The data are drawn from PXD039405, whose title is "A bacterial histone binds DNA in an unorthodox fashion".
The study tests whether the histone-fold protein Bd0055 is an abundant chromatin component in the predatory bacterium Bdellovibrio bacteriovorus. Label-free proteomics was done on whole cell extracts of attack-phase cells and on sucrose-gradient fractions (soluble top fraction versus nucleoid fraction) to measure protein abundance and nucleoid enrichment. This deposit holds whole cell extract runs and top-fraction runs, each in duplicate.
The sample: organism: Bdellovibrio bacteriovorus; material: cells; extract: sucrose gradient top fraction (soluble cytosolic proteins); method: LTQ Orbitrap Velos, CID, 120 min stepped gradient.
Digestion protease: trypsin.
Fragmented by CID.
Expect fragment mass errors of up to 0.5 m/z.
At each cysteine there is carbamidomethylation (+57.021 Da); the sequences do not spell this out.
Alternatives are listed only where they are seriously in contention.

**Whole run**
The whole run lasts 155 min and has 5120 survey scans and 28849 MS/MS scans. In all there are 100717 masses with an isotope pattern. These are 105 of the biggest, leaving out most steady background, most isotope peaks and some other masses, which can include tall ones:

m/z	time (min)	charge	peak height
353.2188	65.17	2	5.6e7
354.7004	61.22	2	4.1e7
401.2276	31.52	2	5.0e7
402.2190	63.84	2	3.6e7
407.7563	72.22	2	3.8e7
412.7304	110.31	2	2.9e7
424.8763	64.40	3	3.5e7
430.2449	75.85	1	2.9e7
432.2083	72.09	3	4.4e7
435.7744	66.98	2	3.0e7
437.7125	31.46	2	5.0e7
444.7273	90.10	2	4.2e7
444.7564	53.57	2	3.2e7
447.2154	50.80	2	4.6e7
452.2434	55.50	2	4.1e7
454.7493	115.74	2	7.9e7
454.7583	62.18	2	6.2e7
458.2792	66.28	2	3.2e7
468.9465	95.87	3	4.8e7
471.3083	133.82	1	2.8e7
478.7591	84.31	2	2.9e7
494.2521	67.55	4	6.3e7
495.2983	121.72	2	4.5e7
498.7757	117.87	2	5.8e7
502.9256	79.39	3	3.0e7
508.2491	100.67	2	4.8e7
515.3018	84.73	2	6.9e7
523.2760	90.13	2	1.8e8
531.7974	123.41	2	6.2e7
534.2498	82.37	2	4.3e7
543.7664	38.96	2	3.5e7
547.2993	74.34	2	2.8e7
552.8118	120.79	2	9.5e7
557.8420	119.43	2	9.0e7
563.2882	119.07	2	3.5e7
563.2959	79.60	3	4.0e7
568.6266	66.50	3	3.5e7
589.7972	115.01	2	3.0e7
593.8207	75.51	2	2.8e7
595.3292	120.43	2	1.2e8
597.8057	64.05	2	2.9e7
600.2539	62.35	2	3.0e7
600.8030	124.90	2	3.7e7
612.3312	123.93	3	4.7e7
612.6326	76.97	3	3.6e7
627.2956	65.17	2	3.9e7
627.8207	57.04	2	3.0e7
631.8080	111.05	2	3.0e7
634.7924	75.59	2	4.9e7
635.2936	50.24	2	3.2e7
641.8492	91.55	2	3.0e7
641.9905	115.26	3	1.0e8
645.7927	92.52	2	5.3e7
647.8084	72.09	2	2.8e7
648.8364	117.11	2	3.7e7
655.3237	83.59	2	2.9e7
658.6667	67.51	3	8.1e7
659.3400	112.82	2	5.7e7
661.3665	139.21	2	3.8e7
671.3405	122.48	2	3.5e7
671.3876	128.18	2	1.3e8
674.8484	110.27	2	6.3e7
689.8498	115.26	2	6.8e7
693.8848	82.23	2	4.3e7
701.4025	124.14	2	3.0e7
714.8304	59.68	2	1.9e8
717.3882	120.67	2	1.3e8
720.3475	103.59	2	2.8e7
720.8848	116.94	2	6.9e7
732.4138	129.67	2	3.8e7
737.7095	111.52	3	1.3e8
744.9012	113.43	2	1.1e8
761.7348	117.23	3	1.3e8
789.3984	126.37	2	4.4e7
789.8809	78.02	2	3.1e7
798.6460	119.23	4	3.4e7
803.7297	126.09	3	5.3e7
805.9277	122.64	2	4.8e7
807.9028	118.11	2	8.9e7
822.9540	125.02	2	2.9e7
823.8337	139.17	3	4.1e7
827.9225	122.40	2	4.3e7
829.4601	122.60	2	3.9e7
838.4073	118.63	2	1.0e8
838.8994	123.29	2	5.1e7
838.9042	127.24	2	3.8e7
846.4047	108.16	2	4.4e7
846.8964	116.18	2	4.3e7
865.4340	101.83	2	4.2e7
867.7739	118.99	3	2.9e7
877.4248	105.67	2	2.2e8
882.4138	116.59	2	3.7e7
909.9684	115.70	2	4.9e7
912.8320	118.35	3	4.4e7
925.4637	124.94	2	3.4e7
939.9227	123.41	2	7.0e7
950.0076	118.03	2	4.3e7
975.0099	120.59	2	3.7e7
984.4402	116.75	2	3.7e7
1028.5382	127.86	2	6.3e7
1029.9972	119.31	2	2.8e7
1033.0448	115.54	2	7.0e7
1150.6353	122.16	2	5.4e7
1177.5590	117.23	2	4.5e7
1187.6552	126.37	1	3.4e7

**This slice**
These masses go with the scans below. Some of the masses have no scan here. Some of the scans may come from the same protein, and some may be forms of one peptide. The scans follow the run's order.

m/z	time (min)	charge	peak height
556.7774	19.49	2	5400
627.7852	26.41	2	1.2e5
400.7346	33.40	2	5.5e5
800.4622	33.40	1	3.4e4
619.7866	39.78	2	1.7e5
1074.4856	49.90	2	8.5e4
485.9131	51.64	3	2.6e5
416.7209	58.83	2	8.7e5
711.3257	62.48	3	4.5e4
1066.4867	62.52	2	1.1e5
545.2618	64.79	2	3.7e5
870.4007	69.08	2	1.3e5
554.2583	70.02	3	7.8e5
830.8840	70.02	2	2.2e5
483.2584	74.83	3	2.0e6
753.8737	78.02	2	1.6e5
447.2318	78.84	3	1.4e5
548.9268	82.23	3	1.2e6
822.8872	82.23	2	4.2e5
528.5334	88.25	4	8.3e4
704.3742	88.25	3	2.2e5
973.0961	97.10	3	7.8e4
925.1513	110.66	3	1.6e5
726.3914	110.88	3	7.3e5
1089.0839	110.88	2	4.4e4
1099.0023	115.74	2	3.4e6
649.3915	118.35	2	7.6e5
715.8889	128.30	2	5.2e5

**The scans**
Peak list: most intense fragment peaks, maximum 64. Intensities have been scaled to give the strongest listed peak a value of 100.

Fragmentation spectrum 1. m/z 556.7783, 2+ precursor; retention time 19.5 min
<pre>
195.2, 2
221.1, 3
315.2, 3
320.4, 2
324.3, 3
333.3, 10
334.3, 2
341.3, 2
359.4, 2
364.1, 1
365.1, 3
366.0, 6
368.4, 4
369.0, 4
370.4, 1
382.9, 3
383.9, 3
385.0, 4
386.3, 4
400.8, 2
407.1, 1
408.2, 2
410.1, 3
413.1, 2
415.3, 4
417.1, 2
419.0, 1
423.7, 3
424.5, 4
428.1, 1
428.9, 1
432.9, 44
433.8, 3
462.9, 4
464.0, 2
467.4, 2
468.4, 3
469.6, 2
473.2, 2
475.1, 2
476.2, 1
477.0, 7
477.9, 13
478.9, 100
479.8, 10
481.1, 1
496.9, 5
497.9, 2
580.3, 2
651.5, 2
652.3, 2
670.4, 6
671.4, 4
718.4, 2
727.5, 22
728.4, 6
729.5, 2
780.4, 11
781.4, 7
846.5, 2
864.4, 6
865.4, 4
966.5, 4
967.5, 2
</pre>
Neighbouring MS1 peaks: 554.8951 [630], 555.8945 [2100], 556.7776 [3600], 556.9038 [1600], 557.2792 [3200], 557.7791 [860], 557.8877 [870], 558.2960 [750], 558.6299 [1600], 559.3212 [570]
Leading candidate: none found

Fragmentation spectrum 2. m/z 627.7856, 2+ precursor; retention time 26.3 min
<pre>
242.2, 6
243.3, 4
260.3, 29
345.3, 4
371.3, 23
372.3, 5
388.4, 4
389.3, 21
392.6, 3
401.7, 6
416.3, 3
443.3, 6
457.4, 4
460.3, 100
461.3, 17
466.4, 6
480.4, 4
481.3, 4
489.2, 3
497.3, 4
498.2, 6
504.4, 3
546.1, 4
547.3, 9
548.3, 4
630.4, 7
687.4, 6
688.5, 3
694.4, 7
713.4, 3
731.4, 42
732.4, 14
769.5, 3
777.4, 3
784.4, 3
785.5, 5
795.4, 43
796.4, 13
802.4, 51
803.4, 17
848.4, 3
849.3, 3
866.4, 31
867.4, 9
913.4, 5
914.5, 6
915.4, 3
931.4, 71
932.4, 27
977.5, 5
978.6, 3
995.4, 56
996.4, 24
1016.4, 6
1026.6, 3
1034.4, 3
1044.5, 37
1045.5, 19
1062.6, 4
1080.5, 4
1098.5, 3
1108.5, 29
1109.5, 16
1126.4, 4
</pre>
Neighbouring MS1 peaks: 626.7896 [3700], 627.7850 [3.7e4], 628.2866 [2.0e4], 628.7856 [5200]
Leading candidate: RSTDSM[Oxidation]GDELK 99%
What each peak is: 260.3 [y2]; 389.3 [y3]; 504.4 [y4]; 795.4 [y7]; 1098.5 [y10]; 345.3 [b3]; 460.3 [b4]; 547.3 [b5]; 694.4 [b6]; 866.4 [b8]; 995.4 [b9]; 1108.5 [b10]; 242.2 [y2-H2O]; 371.3 [y3-H2O]; 777.4 [y7-H2O]; 443.3 [b4-NH3]; 848.4 [b8-H2O]; 977.5 [b9-H2O]; 461.3 [b4+i]; 796.4 [y7+i]; 867.4 [b8+i]; 978.6 [b9-H2O+i]; 996.4 [b9+i]; 1109.5 [b10+i]

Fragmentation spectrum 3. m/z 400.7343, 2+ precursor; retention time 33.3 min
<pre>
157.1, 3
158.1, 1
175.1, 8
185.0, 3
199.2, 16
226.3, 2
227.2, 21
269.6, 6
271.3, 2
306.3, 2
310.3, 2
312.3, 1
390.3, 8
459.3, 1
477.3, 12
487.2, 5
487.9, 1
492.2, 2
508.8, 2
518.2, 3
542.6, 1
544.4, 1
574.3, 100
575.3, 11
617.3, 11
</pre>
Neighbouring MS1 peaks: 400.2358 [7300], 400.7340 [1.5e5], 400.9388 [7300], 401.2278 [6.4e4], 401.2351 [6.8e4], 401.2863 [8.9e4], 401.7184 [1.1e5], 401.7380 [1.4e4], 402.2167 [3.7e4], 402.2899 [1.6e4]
Leading candidate: ILPSSQR 95%
What each peak is: 175.1 [y1]; 390.3 [y3]; 477.3 [y4]; 574.3 [y5]; 227.2 [b2]; 157.1 [y1-H2O]; 199.2 [a2]; 575.3 [y5+i]

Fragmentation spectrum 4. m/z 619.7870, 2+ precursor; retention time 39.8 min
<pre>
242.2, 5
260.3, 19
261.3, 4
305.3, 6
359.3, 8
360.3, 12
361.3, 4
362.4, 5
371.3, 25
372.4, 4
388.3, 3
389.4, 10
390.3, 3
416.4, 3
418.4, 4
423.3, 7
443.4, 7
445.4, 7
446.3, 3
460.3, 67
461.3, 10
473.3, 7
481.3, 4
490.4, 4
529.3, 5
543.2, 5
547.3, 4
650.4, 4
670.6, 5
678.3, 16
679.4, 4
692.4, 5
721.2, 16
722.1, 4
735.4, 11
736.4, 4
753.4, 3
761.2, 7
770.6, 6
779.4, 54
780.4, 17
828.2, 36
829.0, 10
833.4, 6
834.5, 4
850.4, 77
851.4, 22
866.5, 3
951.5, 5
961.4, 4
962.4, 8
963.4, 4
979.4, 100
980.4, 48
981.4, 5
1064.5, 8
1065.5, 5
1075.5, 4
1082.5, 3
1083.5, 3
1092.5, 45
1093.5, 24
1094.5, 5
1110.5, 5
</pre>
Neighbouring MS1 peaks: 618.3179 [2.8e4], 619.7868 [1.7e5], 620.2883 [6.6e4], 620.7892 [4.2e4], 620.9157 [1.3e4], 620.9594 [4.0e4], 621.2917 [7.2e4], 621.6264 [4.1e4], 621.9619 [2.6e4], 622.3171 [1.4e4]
Relative to scan 2, this peptide measures about 16.00 Da lighter. Shared peaks include scan 2's b4, b5, y2 and y3. Moved by the same mass: scan 2's b6 to 678.3, b8 to 850.4, b9 to 979.4, b10 to 1092.5, y7 to 779.4.
Leading candidate: RSTDSMGDELK 99%
What each peak is: 260.3 [y2]; 389.4 [y3]; 692.4 [y6]; 779.4 [y7]; 1082.5 [y10]; 460.3 [b4]; 547.3 [b5]; 678.3 [b6]; 735.4 [b7]; 850.4 [b8]; 979.4 [b9]; 1092.5 [b10]; 242.2 [y2-H2O]; 371.3 [y3-H2O]; 443.4 [b4-NH3]; 529.3 [b5-H2O]; 833.4 [b8-NH3]; 961.4 [b9-H2O]; 962.4 [b9-NH3]; 1075.5 [b10-NH3]; 650.4 [a6]; 1064.5 [y10-H2O or a10]; 372.4 [y3-H2O+i]; 461.3 [b4+i]; 679.4 [b6+i]; 736.4 [b7+i]; 780.4 [y7+i]; 834.5 [b8-NH3+i]; 851.4 [b8+i]; 963.4 [b9-NH3+i]; 980.4 [b9+i]; 1093.5 [b10+i]

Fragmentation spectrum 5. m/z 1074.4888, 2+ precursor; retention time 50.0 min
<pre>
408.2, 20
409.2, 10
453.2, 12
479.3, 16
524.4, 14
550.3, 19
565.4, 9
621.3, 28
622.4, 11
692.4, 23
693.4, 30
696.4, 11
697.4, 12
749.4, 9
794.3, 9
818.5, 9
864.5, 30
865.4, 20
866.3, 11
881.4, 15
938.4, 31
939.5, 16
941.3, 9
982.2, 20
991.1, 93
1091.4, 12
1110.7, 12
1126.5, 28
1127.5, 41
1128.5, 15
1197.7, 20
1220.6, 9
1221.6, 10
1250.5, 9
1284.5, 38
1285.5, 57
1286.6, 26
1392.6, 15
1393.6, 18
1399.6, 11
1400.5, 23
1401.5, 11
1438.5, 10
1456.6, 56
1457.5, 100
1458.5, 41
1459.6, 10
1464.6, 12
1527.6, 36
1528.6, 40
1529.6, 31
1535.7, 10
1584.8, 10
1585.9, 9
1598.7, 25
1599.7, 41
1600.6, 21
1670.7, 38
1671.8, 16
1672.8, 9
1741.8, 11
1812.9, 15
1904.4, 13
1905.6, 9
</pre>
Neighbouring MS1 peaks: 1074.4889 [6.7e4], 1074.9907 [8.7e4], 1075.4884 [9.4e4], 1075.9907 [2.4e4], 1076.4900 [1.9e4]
Leading candidate: PAPAAAAAAGDSASTGSTQGM[Oxidation]DAR 99%
What each peak is: 693.4 [y6]; 794.3 [y7]; 881.4 [y8]; 938.4 [y9]; 1126.5 [y11]; 1284.5 [y13]; 1399.6 [y14]; 1456.6 [y15]; 1527.6 [y16]; 1598.7 [y17]; 408.2 [b5]; 479.3 [b6]; 550.3 [b7]; 621.3 [b8]; 692.4 [b9]; 749.4 [b10]; 864.5 [b11]; 1091.4 [b14-H2O]; 622.4 [b8+i]; 865.4 [b11+i]; 939.5 [y9+i]; 1528.6 [y16+i]

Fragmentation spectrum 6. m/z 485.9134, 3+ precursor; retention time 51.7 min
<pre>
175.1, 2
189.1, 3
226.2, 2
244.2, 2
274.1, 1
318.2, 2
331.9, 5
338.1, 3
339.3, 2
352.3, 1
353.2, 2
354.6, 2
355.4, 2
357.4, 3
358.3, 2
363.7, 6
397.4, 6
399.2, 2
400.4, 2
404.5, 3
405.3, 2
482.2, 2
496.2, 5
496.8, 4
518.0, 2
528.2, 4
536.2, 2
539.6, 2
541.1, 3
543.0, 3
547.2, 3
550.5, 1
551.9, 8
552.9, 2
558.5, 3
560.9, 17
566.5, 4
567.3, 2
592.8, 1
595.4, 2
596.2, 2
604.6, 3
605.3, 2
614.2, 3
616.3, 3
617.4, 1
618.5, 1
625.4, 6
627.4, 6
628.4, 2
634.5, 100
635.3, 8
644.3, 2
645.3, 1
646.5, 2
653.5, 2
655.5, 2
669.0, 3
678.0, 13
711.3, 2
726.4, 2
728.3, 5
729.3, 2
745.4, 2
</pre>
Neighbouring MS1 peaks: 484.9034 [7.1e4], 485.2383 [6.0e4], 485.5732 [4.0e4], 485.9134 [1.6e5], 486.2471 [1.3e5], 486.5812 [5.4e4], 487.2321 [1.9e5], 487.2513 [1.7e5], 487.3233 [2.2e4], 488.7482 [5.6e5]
Leading candidate: TSFETLQIHHDK 99%
What each peak is: 399.2 [y3]; 536.2 [y4]; 496.2 [y8²⁺]; 560.9 [y9²⁺]; 634.5 [y10²⁺]; 678.0 [y11²⁺]; 189.1 [b2]; 655.5 [b11²⁺]; 551.9 [y9-H2O²⁺]

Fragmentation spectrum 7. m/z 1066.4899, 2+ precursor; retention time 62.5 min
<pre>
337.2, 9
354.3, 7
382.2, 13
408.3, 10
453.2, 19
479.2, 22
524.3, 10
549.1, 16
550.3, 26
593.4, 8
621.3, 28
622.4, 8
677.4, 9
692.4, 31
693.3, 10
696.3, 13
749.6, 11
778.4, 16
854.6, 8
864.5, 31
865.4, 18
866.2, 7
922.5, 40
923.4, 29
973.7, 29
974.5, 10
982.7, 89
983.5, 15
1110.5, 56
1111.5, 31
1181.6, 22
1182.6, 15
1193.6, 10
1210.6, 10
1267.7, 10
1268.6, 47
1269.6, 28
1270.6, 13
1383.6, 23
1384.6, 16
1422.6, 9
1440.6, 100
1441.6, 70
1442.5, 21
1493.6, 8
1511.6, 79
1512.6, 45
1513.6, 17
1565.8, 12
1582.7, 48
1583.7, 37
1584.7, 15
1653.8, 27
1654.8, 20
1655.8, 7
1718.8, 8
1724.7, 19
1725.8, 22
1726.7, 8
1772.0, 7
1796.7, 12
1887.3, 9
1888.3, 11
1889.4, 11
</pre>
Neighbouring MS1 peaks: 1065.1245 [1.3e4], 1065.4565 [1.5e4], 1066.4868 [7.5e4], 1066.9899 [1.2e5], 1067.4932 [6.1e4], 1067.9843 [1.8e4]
Relative to scan 5, this peptide measures about 16.00 Da lighter. Recurring here: scan 5's b5, b6, b7, b8, b9, b10 and b11. Moved by the same mass: scan 5's y6 to 677.4, y7 to 778.4, y8 to 865.4, y9 to 922.5, y11 to 1110.5.
Leading candidate: PAPAAAAAAGDSASTGSTQGMDAR 99%
What each peak is: 549.1 [y5]; 677.4 [y6]; 778.4 [y7]; 865.4 [y8]; 922.5 [y9]; 1110.5 [y11]; 1181.6 [y12]; 1268.6 [y13]; 1383.6 [y14]; 1440.6 [y15]; 1511.6 [y16]; 1582.7 [y17]; 1653.8 [y18]; 1724.7 [y19]; 982.7 [y22²⁺]; 337.2 [b4]; 408.3 [b5]; 479.2 [b6]; 550.3 [b7]; 621.3 [b8]; 692.4 [b9]; 749.6 [b10]; 864.5 [b11]; 1210.6 [b15]; 1267.7 [b16]; 1772.0 [b21]; 1422.6 [y15-H2O]; 1493.6 [y16-H2O]; 973.7 [y22-H2O²⁺]; 1565.8 [b19-H2O]; 593.4 [a8]; 622.4 [b8+i]; 693.3 [b9+i]; 866.2 [y8+i]; 923.4 [y9+i]; 1111.5 [y11+i]; 1182.6 [y12+i]; 1269.6 [y13+i]; 1384.6 [y14+i]; 1441.6 [y15+i]; 1512.6 [y16+i]; 1654.8 [y18+i]; 1725.8 [y19+i]

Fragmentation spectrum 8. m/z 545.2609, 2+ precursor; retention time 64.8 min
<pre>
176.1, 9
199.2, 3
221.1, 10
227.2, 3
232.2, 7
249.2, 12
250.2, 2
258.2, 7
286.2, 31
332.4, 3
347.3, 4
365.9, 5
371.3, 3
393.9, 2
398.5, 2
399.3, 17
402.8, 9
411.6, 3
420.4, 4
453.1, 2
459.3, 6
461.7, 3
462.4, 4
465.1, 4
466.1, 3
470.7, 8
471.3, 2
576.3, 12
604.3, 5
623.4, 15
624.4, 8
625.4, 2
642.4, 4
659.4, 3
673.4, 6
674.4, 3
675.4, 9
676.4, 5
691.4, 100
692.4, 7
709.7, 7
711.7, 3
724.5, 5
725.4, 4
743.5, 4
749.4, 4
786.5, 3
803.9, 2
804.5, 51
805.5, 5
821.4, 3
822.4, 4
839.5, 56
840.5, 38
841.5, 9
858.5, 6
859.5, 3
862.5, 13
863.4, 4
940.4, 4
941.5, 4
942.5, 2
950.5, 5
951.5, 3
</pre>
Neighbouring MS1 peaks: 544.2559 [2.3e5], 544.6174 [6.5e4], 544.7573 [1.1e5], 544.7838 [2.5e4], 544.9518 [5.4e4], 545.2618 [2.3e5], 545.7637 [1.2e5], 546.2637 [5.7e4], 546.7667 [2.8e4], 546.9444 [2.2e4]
Leading candidate: DGLIDQTDGR 99%
What each peak is: 232.2 [y2]; 347.3 [y3]; 576.3 [y5]; 691.4 [y6]; 804.5 [y7]; 402.8 [y7²⁺]; 459.3 [y8²⁺]; 286.2 [b3]; 399.3 [b4]; 642.4 [b6]; 743.5 [b7]; 858.5 [b8]; 673.4 [y6-H2O]; 786.5 [y7-H2O]; 258.2 [a3]; 371.3 [a4]; 692.4 [y6+i]; 805.5 [y7+i]; 859.5 [b8+i]

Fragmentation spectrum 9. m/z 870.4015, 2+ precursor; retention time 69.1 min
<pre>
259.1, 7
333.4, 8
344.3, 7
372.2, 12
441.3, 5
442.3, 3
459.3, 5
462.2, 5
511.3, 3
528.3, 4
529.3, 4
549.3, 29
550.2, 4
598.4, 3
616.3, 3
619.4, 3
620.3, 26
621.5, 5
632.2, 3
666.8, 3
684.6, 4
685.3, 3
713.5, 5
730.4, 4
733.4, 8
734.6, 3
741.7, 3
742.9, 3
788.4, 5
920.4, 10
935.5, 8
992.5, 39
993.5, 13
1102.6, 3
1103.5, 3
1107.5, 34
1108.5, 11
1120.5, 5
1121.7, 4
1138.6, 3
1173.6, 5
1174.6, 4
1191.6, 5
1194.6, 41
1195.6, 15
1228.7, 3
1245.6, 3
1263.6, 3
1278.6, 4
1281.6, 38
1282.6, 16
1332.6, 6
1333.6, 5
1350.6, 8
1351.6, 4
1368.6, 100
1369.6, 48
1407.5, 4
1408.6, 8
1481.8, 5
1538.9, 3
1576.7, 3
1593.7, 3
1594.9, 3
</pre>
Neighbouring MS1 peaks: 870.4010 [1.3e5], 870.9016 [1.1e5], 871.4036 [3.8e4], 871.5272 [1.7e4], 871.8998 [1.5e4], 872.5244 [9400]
Leading candidate: NSGISSSDGDSLASESVK 99%
What each peak is: 333.4 [y3]; 462.2 [y4]; 549.3 [y5]; 620.3 [y6]; 733.4 [y7]; 935.5 [y9]; 992.5 [y10]; 1107.5 [y11]; 1194.6 [y12]; 1281.6 [y13]; 1368.6 [y14]; 1481.8 [y15]; 259.1 [b3]; 372.2 [b4]; 920.4 [b10]; 1120.5 [b12]; 1191.6 [b13]; 1278.6 [b14]; 1407.5 [b15]; 1593.7 [b17]; 1263.6 [y13-H2O]; 1350.6 [y14-H2O]; 441.3 [b5-H2O]; 528.3 [b6-H2O]; 616.3 [b7-NH3]; 730.4 [b8-H2O]; 1102.6 [b12-H2O]; 1173.6 [b13-H2O]; 1576.7 [b17-NH3]; 344.3 [a4]; 550.2 [y5+i]; 621.5 [y6+i]; 734.6 [y7+i]; 993.5 [y10+i]; 1108.5 [y11+i]; 1121.7 [b12+i]; 1195.6 [y12+i]; 1282.6 [y13+i]; 1369.6 [y14+i]; 1594.9 [b17+i]

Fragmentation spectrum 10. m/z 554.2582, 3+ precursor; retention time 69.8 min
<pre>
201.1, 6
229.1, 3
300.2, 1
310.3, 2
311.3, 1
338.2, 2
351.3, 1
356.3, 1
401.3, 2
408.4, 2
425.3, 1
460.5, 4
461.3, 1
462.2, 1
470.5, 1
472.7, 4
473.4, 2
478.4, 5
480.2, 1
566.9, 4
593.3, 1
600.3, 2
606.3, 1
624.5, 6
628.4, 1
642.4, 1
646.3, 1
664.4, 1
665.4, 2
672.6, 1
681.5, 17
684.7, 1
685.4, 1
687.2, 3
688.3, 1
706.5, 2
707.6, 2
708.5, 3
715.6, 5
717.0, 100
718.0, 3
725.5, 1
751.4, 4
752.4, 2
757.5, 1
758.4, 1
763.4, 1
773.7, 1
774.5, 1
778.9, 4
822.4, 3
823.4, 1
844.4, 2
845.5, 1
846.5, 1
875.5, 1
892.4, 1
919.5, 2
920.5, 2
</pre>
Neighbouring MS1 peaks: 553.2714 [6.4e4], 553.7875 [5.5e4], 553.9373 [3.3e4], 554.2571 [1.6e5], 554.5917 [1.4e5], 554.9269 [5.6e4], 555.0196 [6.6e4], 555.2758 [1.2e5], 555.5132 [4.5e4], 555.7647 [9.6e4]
Leading candidate: DIANDIGM[Oxidation]HESTVSR 99%
What each peak is: 408.4 [y7²⁺]; 566.9 [y10²⁺]; 681.5 [y12²⁺]; 717.0 [y13²⁺]; 478.4 [y13³⁺]; 229.1 [b2]; 201.1 [a2]

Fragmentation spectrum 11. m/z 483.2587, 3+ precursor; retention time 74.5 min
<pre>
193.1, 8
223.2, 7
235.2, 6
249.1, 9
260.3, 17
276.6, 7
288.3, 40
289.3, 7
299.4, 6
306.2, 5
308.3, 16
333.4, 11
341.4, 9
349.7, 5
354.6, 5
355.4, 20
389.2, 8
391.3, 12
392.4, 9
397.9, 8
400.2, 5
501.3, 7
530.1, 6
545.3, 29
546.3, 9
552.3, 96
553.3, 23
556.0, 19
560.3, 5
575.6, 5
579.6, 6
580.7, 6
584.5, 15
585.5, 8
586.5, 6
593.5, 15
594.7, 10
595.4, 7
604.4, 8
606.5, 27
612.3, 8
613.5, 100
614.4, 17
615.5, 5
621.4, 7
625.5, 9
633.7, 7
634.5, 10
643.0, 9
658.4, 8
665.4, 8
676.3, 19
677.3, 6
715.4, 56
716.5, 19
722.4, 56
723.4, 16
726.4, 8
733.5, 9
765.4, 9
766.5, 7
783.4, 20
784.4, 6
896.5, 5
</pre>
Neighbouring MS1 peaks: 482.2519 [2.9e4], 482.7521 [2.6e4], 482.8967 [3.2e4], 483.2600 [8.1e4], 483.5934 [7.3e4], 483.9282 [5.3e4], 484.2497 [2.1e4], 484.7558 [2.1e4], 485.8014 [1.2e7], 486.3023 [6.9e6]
Leading candidate: YVHTPQGIYELK 99%
What each peak is: 260.3 [y2]; 389.2 [y3]; 552.3 [y4]; 665.4 [y5]; 333.4 [y5²⁺]; 722.4 [y6]; 593.5 [y10²⁺]; 400.2 [b3]; 501.3 [b4]; 726.4 [b6]; 783.4 [b7]; 896.5 [b8]; 584.5 [y10-H2O²⁺]; 765.4 [b7-H2O]; 235.2 [a2]; 553.3 [y4+i]; 723.4 [y6+i]; 784.4 [b7+i]

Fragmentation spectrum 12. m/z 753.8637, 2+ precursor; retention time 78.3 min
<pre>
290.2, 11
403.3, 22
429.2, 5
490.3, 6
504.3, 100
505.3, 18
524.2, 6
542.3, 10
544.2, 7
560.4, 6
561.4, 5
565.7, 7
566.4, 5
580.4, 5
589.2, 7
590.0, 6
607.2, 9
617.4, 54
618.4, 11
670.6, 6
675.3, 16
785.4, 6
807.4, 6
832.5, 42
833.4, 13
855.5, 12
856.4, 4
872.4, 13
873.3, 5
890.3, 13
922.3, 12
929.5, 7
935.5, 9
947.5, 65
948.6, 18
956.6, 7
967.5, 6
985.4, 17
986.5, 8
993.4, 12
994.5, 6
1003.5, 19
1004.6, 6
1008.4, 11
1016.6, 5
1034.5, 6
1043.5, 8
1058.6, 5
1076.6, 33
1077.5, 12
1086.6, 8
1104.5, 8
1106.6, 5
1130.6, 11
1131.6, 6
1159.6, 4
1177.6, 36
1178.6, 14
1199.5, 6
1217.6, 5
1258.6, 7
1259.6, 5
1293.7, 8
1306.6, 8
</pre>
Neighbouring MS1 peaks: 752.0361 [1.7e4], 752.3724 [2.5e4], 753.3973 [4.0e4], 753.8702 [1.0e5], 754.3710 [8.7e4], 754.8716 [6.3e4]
Leading candidate: LSETEDSQITLDR 90%
What each peak is: 290.2 [y2]; 403.3 [y3]; 504.3 [y4]; 617.4 [y5]; 832.5 [y7]; 947.5 [y8]; 1076.6 [y9]; 1177.6 [y10]; 1306.6 [y11]; 560.4 [b5]; 675.3 [b6]; 890.3 [b8]; 1003.5 [b9]; 1104.5 [b10]; 1217.6 [b11]; 929.5 [y8-H2O]; 1058.6 [y9-H2O]; 1159.6 [y10-H2O]; 542.3 [b5-H2O]; 872.4 [b8-H2O]; 985.4 [b9-H2O]; 1086.6 [b10-H2O]; 505.3 [y4+i]; 618.4 [y5+i]; 833.4 [y7+i]; 948.6 [y8+i]; 986.5 [b9-H2O+i]; 1004.6 [b9+i]; 1077.5 [y9+i]; 1178.6 [y10+i]

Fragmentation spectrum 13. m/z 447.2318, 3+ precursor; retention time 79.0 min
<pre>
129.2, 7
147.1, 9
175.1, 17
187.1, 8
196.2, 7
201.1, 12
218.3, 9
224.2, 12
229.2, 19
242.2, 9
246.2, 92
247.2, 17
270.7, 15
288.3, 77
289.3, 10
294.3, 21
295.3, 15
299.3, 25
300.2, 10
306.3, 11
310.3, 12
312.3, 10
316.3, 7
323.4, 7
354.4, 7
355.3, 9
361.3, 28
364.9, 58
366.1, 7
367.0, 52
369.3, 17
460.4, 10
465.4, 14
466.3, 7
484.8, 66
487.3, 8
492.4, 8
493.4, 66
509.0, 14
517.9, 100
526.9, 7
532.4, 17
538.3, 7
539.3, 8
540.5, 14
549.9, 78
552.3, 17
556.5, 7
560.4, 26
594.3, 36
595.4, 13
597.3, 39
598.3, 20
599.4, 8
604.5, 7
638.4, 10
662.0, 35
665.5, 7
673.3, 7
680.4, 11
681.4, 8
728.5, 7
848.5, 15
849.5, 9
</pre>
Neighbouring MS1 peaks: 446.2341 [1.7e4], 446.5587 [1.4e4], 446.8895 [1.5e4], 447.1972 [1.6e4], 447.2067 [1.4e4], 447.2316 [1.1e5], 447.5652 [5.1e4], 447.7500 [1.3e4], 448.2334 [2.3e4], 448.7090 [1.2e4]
Leading candidate: QLLQEMGHDLR 99%
What each peak is: 175.1 [y1]; 288.3 [y2]; 540.5 [y4]; 270.7 [y4²⁺]; 597.3 [y5]; 299.3 [y5²⁺]; 728.5 [y6]; 364.9 [y6²⁺]; 493.4 [y8²⁺]; 549.9 [y9²⁺]; 367.0 [y9³⁺]; 242.2 [b2]; 355.3 [b3]; 526.9 [b9²⁺]; 224.2 [b2-H2O]; 465.4 [b4-H2O]; 460.4 [b8-H2O²⁺]; 517.9 [b9-H2O²⁺]; 598.3 [y5+i]

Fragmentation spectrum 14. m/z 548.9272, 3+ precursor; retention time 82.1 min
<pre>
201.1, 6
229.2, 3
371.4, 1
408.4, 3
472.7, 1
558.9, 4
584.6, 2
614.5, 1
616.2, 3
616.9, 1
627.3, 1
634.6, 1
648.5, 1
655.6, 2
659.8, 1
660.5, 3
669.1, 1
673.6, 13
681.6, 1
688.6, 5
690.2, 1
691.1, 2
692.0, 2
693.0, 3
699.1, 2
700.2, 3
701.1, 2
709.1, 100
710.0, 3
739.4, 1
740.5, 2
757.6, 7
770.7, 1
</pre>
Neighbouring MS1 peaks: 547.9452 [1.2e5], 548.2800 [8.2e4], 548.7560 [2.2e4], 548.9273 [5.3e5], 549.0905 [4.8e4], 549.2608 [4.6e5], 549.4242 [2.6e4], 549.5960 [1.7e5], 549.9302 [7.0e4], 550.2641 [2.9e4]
Against scan 10, this peptide measures about 15.99 Da lighter. Recurring here: that scan's b2 and y7²⁺. Shifted by that mass, divided by the ion's charge: scan 10's y10²⁺ to 558.9, y12²⁺ to 673.6, y13²⁺ to 709.1.
Leading candidate: DIANDIGMHESTVSR 99%
What each peak is: 408.4 [y7²⁺]; 558.9 [y10²⁺]; 616.2 [y11²⁺]; 673.6 [y12²⁺]; 709.1 [y13²⁺]; 229.2 [b2]; 201.1 [a2]

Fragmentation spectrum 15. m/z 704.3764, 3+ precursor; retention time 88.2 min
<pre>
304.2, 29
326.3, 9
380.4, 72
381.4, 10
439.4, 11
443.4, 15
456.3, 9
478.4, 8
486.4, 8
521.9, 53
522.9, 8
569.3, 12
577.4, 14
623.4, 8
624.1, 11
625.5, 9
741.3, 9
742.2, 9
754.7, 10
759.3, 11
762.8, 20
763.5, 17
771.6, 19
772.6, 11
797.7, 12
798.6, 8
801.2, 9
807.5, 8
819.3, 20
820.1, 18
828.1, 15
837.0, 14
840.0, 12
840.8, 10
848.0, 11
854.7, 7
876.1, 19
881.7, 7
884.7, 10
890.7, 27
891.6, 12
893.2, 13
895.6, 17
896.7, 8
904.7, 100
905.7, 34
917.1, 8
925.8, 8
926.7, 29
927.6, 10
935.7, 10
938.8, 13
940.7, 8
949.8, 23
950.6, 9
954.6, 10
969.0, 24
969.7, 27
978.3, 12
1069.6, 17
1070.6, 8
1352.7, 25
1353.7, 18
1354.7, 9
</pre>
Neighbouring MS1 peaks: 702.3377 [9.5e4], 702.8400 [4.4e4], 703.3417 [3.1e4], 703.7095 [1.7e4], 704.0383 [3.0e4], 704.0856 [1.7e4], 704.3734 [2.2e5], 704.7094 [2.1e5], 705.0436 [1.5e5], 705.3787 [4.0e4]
Leading candidate: EITLIVDREAPDVAREER 98%
What each peak is: 304.2 [y2]; 759.3 [y6]; 380.4 [y6²⁺]; 486.4 [y8²⁺]; 521.9 [y9²⁺]; 443.4 [y11³⁺]; 771.6 [y13²⁺]; 828.1 [y14²⁺]; 884.7 [y15²⁺]; 940.7 [b8]; 1069.6 [b9]; 1352.7 [b12]; 840.0 [b15²⁺]; 904.7 [b16²⁺]; 969.0 [b17²⁺]; 741.3 [y6-H2O]; 954.6 [y8-NH3]; 925.8 [y16-H2O²⁺]; 326.3 [b3-H2O]; 439.4 [b4-H2O]; 895.6 [b16-H2O²⁺]; 1070.6 [b9+i]; 1353.7 [b12+i]

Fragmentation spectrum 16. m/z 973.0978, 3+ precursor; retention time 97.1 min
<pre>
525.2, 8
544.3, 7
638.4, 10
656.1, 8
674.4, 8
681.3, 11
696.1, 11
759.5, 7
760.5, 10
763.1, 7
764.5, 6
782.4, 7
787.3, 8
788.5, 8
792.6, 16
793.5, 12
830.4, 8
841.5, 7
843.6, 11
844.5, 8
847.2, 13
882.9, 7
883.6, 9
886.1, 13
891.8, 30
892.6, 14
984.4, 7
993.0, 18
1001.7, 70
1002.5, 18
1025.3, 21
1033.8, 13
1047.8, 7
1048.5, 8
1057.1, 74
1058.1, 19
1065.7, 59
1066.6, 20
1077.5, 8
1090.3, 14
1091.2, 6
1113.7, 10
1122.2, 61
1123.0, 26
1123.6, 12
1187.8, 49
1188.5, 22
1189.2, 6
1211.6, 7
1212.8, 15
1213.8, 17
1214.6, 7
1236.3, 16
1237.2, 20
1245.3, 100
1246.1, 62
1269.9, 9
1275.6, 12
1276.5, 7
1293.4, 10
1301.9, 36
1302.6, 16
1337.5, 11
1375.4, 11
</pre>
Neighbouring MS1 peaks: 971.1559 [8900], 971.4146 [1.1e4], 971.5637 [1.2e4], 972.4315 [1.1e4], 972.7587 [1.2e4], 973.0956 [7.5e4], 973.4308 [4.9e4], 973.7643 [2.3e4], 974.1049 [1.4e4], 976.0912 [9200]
Leading candidate: DGAALDMLQAMNTGHDGSM[Oxidation]TTTHANSPR isolated at M+1 85%
What each peak is: 544.3 [y5]; 681.3 [y6]; 782.4 [y7]; 883.6 [y8]; 984.4 [y9]; 1275.6 [y12]; 843.6 [y16²⁺]; 1001.7 [y19²⁺]; 1065.7 [y20²⁺]; 1122.2 [y21²⁺]; 1187.8 [y22²⁺]; 1245.3 [y23²⁺]; 1301.9 [y24²⁺]; 1337.5 [y25²⁺]; 674.4 [b7]; 787.3 [b8]; 525.2 [b6-H2O]; 759.5 [a8]; 638.4 [y12²⁺ or y18-H2O³⁺]; 1276.5 [y12+i]

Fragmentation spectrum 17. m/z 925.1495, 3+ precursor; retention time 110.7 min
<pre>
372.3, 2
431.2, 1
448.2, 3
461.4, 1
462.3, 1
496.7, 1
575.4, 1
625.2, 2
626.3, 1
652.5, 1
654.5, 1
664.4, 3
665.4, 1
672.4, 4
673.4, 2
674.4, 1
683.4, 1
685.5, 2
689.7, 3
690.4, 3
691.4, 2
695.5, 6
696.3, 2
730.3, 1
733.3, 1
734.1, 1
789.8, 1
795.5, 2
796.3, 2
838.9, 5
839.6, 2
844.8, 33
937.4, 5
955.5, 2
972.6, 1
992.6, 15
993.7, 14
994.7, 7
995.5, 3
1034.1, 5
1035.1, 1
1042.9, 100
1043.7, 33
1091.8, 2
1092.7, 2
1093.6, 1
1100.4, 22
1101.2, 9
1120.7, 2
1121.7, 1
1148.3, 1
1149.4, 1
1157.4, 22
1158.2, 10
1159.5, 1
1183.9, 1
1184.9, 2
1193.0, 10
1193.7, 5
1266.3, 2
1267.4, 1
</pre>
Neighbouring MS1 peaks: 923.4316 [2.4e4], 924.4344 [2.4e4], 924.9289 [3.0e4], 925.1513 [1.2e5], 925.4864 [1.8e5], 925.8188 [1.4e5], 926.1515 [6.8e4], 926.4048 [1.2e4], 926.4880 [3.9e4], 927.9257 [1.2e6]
Leading candidate: EIFANDPNAGTPAAAAAAKPPIPAAMAPK 90%
What each peak is: 448.2 [y9²⁺]; 992.6 [y10]; 937.4 [y21²⁺]; 625.2 [y21³⁺]; 1042.9 [y23²⁺]; 695.5 [y23³⁺]; 1100.4 [y24²⁺]; 1157.4 [y25²⁺]; 1193.0 [y26²⁺]; 795.5 [y26³⁺]; 844.8 [y27³⁺]; 690.4 [b6]; 672.4 [b6-H2O]; 673.4 [b6-H2O+i]; 691.4 [b6+i]

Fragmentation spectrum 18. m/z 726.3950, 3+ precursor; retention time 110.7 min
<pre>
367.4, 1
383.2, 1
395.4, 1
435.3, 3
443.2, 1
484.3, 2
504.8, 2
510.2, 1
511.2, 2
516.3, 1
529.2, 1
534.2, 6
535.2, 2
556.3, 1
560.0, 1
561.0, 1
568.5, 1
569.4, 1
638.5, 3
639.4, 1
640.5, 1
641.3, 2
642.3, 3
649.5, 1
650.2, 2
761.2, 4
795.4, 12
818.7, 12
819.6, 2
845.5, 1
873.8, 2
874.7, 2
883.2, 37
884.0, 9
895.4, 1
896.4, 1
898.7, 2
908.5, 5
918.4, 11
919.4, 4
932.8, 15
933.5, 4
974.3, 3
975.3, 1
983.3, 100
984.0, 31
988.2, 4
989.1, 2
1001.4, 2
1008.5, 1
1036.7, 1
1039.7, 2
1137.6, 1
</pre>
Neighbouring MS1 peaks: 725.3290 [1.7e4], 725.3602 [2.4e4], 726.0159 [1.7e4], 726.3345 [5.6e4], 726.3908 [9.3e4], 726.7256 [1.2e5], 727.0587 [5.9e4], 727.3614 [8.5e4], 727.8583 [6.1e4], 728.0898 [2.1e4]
Leading candidate: VITVEDAAELQLQQEHVVR 99%
What each peak is: 818.7 [y14²⁺]; 883.2 [y15²⁺]; 932.8 [y16²⁺]; 983.3 [y17²⁺]

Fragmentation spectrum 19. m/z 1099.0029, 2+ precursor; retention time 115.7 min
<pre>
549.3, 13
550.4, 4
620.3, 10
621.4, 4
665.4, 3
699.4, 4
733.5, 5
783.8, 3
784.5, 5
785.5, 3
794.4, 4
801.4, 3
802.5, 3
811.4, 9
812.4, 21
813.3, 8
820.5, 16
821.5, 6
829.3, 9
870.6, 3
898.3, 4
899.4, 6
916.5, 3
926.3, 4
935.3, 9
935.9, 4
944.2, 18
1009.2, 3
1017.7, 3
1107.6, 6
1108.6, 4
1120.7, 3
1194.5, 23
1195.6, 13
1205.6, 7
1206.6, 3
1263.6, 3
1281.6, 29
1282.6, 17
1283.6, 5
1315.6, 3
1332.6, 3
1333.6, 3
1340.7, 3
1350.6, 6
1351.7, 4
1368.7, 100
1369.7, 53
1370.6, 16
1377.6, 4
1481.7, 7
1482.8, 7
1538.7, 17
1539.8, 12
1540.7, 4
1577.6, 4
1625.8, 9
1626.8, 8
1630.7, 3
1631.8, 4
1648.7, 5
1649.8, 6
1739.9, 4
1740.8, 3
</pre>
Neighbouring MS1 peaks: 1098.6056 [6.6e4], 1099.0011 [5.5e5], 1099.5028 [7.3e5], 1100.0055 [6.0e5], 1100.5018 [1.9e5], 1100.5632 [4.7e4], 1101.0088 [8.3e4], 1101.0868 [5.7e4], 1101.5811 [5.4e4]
Compared with scan 9, the neutral mass is about 457.20 Da heavier. Shared peaks include that scan's y5, y6, y7, y11, y12, y13, y14 and y15. Shifted by that mass: scan 9's b4 to 829.3 (b7 here), b10 to 1377.6 (b13 here), b12 to 1577.6 (b15 here), b13 to 1648.7 (b16 here).
Leading candidate: YFFNSGISSSDGDSLASESVK 99%
What each peak is: 549.3 [y5]; 620.3 [y6]; 733.5 [y7]; 820.5 [y8]; 1107.6 [y11]; 1194.5 [y12]; 1281.6 [y13]; 1368.7 [y14]; 1481.7 [y15]; 1538.7 [y16]; 1625.8 [y17]; 1739.9 [y18]; 944.2 [y19²⁺]; 1017.7 [y20²⁺]; 829.3 [b7]; 916.5 [b8]; 1205.6 [b11]; 1377.6 [b13]; 1577.6 [b15]; 1648.7 [b16]; 1263.6 [y13-H2O]; 1350.6 [y14-H2O]; 699.4 [b6-NH3]; 811.4 [b7-H2O]; 812.4 [b7-NH3]; 899.4 [b8-NH3]; 1630.7 [b16-H2O]; 1631.8 [b16-NH3]; 801.4 [a7]; 550.4 [y5+i]; 621.4 [y6+i]; 813.3 [b7-NH3+i]; 821.5 [y8+i]; 1108.6 [y11+i]; 1195.6 [y12+i]; 1206.6 [b11+i]; 1282.6 [y13+i]; 1351.7 [y14-H2O+i]; 1369.7 [y14+i]; 1482.8 [y15+i]; 1539.8 [y16+i]; 1626.8 [y17+i]; 1649.8 [b16+i]; 1740.8 [y18+i]

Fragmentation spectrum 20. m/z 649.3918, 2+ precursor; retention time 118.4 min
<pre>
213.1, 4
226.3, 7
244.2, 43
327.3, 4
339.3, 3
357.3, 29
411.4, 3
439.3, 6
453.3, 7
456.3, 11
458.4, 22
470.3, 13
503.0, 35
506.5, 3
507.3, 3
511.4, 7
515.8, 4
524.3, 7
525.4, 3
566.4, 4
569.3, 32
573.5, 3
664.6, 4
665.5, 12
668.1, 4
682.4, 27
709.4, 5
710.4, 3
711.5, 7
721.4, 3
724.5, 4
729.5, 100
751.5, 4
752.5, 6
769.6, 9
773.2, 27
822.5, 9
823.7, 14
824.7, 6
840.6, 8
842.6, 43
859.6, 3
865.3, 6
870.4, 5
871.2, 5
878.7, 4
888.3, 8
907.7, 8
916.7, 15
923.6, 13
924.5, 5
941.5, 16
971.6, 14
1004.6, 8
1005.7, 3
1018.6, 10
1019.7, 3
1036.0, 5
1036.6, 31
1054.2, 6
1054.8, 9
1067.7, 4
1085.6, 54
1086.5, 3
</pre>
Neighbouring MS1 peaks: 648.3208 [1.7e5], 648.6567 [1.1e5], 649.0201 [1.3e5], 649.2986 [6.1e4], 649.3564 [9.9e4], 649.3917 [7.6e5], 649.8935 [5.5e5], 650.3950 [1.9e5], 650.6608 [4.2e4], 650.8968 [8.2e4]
Leading candidate: LVNELLSATLPK 99%
What each peak is: 244.2 [y2]; 357.3 [y3]; 458.4 [y4]; 729.5 [y7]; 842.6 [y8]; 971.6 [y9]; 1085.6 [y10]; 213.1 [b2]; 327.3 [b3]; 456.3 [b4]; 569.3 [b5]; 682.4 [b6]; 769.6 [b7]; 840.6 [b8]; 941.5 [b9]; 1054.8 [b10]; 226.3 [y2-H2O]; 339.3 [y3-H2O]; 511.4 [y5-H2O]; 711.5 [y7-H2O]; 1067.7 [y10-H2O]; 439.3 [b4-NH3]; 664.6 [b6-H2O]; 665.5 [b6-NH3]; 751.5 [b7-H2O]; 752.5 [b7-NH3]; 822.5 [b8-H2O]; 923.6 [b9-H2O]; 1036.6 [b10-H2O]; 1086.5 [y10+i]

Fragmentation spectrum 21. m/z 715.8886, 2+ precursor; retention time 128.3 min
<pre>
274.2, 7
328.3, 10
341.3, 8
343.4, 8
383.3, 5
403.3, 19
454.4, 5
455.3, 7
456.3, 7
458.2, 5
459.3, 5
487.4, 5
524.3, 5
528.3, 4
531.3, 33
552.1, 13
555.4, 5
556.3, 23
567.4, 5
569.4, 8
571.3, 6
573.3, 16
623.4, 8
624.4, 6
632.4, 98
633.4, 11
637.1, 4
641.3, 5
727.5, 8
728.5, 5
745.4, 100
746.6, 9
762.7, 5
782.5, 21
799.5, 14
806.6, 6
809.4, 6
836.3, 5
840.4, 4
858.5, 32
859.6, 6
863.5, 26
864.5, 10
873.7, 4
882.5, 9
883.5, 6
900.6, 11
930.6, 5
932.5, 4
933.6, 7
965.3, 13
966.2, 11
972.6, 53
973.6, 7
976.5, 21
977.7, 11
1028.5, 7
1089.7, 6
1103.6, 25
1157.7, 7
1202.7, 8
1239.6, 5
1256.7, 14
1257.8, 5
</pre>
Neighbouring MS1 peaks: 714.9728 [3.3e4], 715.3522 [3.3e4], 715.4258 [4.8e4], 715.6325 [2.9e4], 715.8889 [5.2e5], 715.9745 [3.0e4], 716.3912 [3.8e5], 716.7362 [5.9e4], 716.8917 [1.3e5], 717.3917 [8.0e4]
Leading candidate: IDVMNLLTQEVR 99%
What each peak is: 274.2 [y2]; 403.3 [y3]; 531.3 [y4]; 632.4 [y5]; 745.4 [y6]; 858.5 [y7]; 972.6 [y8]; 1103.6 [y9]; 1202.7 [y10]; 328.3 [b3]; 459.3 [b4]; 573.3 [b5]; 799.5 [b7]; 900.6 [b8]; 1028.5 [b9]; 1157.7 [b10]; 1256.7 [b11]; 727.5 [y6-H2O]; 555.4 [b5-H2O]; 556.3 [b5-NH3]; 782.5 [b7-NH3]; 882.5 [b8-H2O]; 1239.6 [b11-NH3]; 633.4 [y5+i]; 746.6 [y6+i]; 859.6 [y7+i]; 973.6 [y8+i]; 1257.8 [b11+i]

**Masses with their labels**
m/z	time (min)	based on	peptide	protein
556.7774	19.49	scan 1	no label	-
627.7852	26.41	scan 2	RSTDSM[Oxidation]GDELK	tatB
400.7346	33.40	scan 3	ILPSSQR	rpoN
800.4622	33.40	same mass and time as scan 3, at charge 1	ILPSSQR	rpoN
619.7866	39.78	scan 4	RSTDSMGDELK	tatB
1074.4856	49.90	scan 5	PAPAAAAAAGDSASTGSTQGM[Oxidation]DAR	TadA
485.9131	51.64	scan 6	TSFETLQIHHDK	kdpD
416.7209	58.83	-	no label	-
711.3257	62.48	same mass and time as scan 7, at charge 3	PAPAAAAAAGDSASTGSTQGMDAR	TadA
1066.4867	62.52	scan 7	PAPAAAAAAGDSASTGSTQGMDAR	TadA
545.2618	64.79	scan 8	DGLIDQTDGR	Transcriptional regulatory protein (Q6MK24)
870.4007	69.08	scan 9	NSGISSSDGDSLASESVK	rpoN
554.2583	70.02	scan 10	DIANDIGM[Oxidation]HESTVSR	rpoN
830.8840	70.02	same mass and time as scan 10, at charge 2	DIANDIGM[Oxidation]HESTVSR	rpoN
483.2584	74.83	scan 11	YVHTPQGIYELK	rpoN
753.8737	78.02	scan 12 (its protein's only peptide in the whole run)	LSETEDSQITLDR	PAS domain-containing protein (Q6MH77) (rests on one peptide)
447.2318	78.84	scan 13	QLLQEMGHDLR	kdpD
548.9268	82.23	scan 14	DIANDIGMHESTVSR	rpoN
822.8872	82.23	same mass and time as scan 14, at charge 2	DIANDIGMHESTVSR	rpoN
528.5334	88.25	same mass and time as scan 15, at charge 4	EITLIVDREAPDVAREER	TadA
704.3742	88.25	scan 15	EITLIVDREAPDVAREER	TadA
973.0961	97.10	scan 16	DGAALDMLQAMNTGHDGSM[Oxidation]TTTHANSPR isolated at M+1	TadA
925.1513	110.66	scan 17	EIFANDPNAGTPAAAAAAKPPIPAAMAPK	TadA
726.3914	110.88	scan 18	VITVEDAAELQLQQEHVVR	TadA
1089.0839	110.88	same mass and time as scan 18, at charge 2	VITVEDAAELQLQQEHVVR	TadA
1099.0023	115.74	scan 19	YFFNSGISSSDGDSLASESVK	rpoN
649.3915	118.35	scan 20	LVNELLSATLPK	TadA
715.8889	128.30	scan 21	IDVMNLLTQEVR	kdpD

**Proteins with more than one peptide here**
- Scans 3, 9, 10, 11, 14 and 19: 5 peptides of RNA polymerase sigma-54 factor (rpoN, Q6MPK9). These scans cover residues 370-384, 390-422 and 468-474 of its 478 residues.
- Scans 5, 7, 15, 16, 17, 18 and 20: 6 peptides of Flp pilus assembly protein TadA (TadA, Q6MRH3). These scans cover residues 164-175, 260-283, 324-341, 511-529, 567-594 and 700-728 of its 739 residues.
- Scans 6, 13 and 21: 3 peptides of histidine kinase (kdpD, Q6MLZ7). These scans cover residues 291-301, 309-320 and 365-376 of its 514 residues.